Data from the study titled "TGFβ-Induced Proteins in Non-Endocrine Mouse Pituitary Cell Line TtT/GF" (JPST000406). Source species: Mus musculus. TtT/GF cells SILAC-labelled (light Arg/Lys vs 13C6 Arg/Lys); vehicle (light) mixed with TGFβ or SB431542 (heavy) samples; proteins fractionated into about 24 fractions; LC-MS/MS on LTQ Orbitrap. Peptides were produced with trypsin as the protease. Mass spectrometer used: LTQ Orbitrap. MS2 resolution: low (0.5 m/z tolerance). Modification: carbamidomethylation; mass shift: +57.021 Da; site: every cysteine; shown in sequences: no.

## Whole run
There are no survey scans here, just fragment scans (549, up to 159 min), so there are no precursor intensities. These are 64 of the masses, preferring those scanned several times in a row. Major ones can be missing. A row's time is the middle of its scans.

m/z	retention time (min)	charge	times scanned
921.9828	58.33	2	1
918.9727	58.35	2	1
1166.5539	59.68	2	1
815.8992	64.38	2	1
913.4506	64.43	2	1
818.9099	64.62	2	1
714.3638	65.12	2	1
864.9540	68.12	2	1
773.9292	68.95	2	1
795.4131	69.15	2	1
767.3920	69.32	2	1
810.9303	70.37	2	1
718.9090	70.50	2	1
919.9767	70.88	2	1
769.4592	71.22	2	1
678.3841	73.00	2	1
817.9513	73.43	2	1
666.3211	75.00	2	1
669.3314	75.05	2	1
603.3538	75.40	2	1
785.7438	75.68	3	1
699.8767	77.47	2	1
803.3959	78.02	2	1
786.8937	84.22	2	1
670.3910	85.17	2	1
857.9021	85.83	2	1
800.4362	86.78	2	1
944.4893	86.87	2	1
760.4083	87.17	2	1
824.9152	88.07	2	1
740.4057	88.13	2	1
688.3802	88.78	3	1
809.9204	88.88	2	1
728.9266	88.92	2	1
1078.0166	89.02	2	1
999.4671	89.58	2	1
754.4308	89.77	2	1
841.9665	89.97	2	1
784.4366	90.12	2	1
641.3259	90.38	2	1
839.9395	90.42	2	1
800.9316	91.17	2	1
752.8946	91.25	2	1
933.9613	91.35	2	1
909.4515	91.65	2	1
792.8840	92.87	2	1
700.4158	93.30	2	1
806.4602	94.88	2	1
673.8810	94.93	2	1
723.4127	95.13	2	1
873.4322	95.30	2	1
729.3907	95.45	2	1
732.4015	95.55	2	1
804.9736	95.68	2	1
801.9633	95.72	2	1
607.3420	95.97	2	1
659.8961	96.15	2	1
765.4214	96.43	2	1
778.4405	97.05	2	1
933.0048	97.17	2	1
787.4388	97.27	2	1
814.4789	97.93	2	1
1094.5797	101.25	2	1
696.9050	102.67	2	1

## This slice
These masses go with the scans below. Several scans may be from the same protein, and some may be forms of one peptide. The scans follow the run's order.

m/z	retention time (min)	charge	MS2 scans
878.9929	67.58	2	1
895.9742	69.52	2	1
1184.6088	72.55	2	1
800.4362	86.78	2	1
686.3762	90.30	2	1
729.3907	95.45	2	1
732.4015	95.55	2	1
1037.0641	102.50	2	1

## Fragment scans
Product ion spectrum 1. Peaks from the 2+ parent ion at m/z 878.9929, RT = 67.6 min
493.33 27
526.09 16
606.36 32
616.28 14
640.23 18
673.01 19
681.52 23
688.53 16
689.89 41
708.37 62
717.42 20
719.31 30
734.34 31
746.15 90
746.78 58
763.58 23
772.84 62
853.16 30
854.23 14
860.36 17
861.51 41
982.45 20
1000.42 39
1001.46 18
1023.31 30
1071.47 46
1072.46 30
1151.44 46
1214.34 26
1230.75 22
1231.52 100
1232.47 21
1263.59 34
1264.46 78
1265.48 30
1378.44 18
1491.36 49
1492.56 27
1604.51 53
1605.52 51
Identified fragments: 493.33 y4, 606.36 y5 +I, 734.34 y6 +Q, 1000.42 y8 +EH, 1071.47 y9 +A, 1231.52 y10 +C, 616.28 y10^2, 673.01 y11^2 +L, 708.37 y12^2 +A, 772.84 y13^2 +E, 526.09 b5, 1023.31 b9, 1151.44 b10 +Q, 1264.46 b11 +I, 1378.44 b12 +N, 689.89 b12^2, 746.15 b13^2 +L, 982.45 y8-18, 1001.46 y8 M+1, 1072.46 y9 M+1, 1232.47 y10 M+1, 1265.48 b11 M+1
Candidate peptides:
  LVEALCAEHQINLIK(+6): 99%

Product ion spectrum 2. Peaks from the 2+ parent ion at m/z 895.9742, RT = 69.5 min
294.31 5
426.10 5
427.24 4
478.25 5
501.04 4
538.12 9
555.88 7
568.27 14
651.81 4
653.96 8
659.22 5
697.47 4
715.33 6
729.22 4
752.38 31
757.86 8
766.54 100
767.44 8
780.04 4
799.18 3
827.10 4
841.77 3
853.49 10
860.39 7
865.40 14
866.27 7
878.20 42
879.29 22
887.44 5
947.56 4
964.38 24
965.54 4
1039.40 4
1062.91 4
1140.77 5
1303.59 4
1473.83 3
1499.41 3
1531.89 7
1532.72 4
Identified fragments: 294.31 y2 +IR(+6), 478.25 y4 +AI, 752.38 y6 +NC, 865.40 y7 +I, 964.38 y8 +V, 1531.89 y13, 766.54 y13^2, 1039.40 b9, 947.56 y8-17, 866.27 y7 M+1, 965.54 y8 M+1, 1532.72 y13 M+1
Candidate peptides:
  MQPDQQVVINCAIIR(+6): 80%

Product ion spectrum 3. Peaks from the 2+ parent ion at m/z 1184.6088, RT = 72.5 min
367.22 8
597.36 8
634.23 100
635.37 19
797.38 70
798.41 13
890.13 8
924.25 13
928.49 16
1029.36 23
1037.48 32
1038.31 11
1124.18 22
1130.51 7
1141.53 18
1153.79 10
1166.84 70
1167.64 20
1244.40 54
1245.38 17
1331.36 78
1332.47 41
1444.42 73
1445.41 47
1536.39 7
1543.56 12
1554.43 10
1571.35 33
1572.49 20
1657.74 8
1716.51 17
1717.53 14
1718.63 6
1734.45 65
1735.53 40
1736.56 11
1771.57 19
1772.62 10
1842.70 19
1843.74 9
Identified fragments: 367.22 y3 +ADR(+6), 634.23 y6 +PGI, 797.38 y7 +Y, 928.49 y8 +M, 1029.36 y9 +T, 1130.51 y10 +T, 1244.40 y12 +GG, 1331.36 y13 +S, 1444.42 y14 +L, 1543.56 y15 +V, 1657.74 y16 +N, 1771.57 y17 +N, 1842.70 y18 +A, 597.36 b5, 924.25 b8 +NNV, 1037.48 b9 +L, 1124.18 b10 +S, 1571.35 b15, 1734.45 b16 +Y, 1554.43 b15-17, 1716.51 b16-18, 635.37 y6 M+1, 798.41 y7 M+1, 1038.31 b9 M+1, 1245.38 y12 M+1, 1332.47 y13 M+1, 1445.41 y14 M+1, 1572.49 b15 M+1, 1717.53 b16-18 M+1, 1735.53 b16 M+1, 1772.62 y17 M+1, 1843.74 y18 M+1
Candidate peptides:
  K(+6)DLYANNVLSGGTTMYPGIADR(+6): 99%

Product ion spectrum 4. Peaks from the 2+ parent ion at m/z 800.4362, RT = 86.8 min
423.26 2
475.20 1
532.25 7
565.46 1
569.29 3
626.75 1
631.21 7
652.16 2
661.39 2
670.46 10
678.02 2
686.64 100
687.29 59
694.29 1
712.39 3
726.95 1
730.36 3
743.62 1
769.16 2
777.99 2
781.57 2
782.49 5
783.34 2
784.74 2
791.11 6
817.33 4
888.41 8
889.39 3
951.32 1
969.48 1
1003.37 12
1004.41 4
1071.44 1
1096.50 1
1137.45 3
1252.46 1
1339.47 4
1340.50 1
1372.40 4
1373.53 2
Identified fragments: 475.20 y3 +FFR(+6), 532.25 y4 +G, 631.21 y5 +V, 730.36 y6 +V, 817.33 y7 +S, 888.41 y8 +A, 1003.37 y9 +D, 1137.45 y10 +K(+6), 1339.47 y12 +SD, 670.46 y12^2, 951.32 b9-18, 889.39 y8 M+1, 1004.41 y9 M+1, 1340.50 y12 M+1
Candidate peptides:
  FISDK(+6)DASVVGFFR(+6): 99%

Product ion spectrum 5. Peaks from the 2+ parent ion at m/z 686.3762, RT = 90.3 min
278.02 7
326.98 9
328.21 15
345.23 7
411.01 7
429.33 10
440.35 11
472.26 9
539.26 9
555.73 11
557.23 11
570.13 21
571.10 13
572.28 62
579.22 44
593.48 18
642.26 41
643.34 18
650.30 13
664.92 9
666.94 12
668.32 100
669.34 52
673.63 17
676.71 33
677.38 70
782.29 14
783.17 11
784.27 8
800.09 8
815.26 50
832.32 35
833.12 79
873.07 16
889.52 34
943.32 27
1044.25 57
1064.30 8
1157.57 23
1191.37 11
Identified fragments: 572.28 y4, 815.26 y6 +EN, 943.32 y7 +Q, 472.26 y7^2, 1044.25 y8 +T, 1157.57 y9 +L, 579.22 y9^2, 429.33 b4, 557.23 b5 +Q, 800.09 b7 +EN, 1191.37 b10 +PFF, 411.01 b4-18, 539.26 b5-18, 668.32 b6-18, 782.29 b7-18, 328.21 y2 or b3, 677.38 parent-18^2, 669.34 b6-18 M+1
Candidate peptides:
  TLLTQENPFFR(+6): 99%

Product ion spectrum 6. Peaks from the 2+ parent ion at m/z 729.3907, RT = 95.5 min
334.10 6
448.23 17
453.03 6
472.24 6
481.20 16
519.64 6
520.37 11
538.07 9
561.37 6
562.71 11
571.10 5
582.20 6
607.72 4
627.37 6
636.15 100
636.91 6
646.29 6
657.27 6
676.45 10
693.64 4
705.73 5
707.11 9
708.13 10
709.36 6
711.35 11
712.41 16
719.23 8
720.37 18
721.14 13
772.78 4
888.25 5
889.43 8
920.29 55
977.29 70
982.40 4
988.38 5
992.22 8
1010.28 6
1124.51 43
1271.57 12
Identified fragments: 448.23 y4, 561.37 y5 +I, 708.13 y6 +F, 920.29 y8 +PD, 977.29 y9 +G, 1124.51 y10 +F, 562.71 y10^2, 1271.57 y11 +F, 636.15 y11^2, 334.10 b3 +SVF, 481.20 b4 +F, 538.07 b5 +G, 1010.28 b9, 627.37 y11-18^2, 520.37 b5-18, 992.22 b9-18, 453.03 a4, 982.40 a9, 720.37 parent-18^2
Candidate peptides:
  SVFFGPDFITVTK: 99%

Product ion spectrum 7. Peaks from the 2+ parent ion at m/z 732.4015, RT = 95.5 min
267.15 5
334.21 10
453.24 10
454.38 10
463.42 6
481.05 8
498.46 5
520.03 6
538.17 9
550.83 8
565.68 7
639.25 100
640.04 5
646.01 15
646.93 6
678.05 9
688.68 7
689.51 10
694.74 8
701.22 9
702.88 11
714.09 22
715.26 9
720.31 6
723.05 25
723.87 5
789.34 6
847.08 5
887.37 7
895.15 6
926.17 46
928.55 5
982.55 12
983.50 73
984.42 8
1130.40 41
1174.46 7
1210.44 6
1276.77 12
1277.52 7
Against scan 6, this peptide measures about 6.02 Da heavier. Recurring here: that scan's b3, b4 and b5. Shifted by that mass: scan 6's y4 to 454.38, y6 to 714.09, y8 to 926.17, y9 to 983.50, y10 to 1130.40.
Identified fragments: 454.38 y4, 714.09 y6 +FI, 926.17 y8 +PD, 983.50 y9 +G, 1130.40 y10 +F, 565.68 y10^2, 1277.52 y11 +F, 639.25 y11^2, 688.68 y12^2 +V, 334.21 b3 +SVF, 481.05 b4 +F, 538.17 b5 +G, 1210.44 b11, 520.03 b5-18, 453.24 a4, 723.05 parent-18^2, 715.26 y6 M+1, 984.42 y9 M+1
Candidate peptides:
  SVFFGPDFITVTK(+6): 99%

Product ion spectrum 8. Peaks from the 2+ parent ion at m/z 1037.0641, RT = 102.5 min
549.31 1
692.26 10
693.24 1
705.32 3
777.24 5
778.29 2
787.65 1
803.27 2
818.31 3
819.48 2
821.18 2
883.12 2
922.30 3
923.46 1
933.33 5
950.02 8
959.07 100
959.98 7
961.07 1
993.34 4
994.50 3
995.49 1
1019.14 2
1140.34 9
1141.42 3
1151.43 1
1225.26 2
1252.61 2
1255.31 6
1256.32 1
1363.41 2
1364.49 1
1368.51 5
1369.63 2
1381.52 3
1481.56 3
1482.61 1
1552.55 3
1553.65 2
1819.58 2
Identified fragments: 692.26 y5, 933.33 y7 +QL, 821.18 b7, 922.30 b8 +T, 993.34 b9 +A, 1140.34 b10 +F, 1381.52 b12 +QL, 950.02 b16^2, 959.07 y16-18^2, 803.27 b7-18, 1363.41 b12-18, 693.24 y5 M+1, 923.46 b8 M+1, 994.50 b9 M+1, 1141.42 b10 M+1
Candidate peptides:
  HLNSQQLTAFQLLFAWR: 90%

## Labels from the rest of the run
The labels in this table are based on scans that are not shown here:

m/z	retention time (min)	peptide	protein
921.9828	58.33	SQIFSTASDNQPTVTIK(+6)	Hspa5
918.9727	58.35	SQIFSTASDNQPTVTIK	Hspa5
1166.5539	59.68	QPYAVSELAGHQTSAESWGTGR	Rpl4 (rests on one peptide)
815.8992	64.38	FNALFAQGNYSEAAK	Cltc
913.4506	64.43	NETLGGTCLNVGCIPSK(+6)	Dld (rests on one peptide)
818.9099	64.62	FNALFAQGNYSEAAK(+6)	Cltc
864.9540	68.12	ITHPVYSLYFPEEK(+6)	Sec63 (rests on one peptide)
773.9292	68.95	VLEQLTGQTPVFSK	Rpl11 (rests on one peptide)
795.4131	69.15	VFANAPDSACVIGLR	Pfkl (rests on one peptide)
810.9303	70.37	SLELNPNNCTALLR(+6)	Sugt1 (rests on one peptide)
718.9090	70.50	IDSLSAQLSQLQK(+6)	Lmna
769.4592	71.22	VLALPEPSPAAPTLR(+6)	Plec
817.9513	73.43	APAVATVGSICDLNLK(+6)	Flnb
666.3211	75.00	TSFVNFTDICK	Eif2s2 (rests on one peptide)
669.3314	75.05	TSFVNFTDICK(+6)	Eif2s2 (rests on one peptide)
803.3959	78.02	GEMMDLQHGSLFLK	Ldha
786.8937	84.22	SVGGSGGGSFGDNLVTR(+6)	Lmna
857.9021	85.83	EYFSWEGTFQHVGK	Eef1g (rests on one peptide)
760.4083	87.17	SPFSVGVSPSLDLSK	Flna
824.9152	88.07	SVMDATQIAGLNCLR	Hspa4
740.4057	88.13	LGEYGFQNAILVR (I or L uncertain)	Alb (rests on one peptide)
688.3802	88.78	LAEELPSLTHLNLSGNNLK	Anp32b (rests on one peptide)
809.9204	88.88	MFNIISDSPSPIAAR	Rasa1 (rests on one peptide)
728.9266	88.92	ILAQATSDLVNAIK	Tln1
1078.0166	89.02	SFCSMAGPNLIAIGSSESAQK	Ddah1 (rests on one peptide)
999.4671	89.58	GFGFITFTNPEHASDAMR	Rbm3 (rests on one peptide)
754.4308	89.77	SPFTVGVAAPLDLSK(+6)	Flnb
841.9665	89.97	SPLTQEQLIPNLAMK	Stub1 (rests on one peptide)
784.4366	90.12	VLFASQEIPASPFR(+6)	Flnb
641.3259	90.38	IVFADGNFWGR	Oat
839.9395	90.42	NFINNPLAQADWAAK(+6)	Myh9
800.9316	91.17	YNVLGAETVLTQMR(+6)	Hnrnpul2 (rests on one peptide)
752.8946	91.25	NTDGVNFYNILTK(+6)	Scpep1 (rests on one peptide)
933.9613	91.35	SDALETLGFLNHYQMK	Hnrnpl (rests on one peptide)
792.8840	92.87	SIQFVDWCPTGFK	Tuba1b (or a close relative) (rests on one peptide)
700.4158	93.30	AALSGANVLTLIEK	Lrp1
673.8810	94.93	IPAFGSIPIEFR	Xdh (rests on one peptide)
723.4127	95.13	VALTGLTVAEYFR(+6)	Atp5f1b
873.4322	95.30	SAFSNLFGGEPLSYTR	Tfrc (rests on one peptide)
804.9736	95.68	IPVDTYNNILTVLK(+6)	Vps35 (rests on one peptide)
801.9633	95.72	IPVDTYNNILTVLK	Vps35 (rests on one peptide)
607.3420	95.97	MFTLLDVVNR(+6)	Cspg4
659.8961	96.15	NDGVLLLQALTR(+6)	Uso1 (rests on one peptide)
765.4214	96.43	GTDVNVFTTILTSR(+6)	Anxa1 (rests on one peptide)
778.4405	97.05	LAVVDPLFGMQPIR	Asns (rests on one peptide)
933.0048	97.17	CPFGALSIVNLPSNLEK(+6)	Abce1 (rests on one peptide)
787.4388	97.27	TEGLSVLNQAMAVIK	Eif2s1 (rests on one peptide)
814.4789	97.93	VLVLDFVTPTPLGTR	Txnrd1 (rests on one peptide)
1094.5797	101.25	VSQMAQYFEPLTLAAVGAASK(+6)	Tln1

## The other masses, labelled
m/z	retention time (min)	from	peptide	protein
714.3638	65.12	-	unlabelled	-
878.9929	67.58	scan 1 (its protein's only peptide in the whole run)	LVEALCAEHQINLIK(+6)	Rps12 (rests on one peptide)
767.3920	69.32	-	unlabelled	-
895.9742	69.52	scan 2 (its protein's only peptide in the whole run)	MQPDQQVVINCAIIR(+6) (uncertain)	Vasp, if the peptide is right (rests on one peptide)
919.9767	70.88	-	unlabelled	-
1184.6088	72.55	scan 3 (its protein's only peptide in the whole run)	K(+6)DLYANNVLSGGTTMYPGIADR(+6)	Acta2 (or a close relative) (rests on one peptide)
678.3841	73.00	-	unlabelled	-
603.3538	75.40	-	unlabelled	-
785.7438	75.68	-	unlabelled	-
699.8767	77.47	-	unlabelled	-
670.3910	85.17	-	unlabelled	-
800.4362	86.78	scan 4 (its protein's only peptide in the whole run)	FISDK(+6)DASVVGFFR(+6)	Pdia3 (rests on one peptide)
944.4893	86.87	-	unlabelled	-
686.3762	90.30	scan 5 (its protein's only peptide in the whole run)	TLLTQENPFFR(+6)	Nsun2 (rests on one peptide)
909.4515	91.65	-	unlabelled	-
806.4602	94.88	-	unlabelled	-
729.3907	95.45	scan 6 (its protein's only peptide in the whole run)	SVFFGPDFITVTK	Nfu1 (rests on one peptide)
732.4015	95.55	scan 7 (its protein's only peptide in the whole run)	SVFFGPDFITVTK(+6)	Nfu1 (rests on one peptide)
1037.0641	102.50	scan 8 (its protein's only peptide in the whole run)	HLNSQQLTAFQLLFAWR	Exosc10 (rests on one peptide)
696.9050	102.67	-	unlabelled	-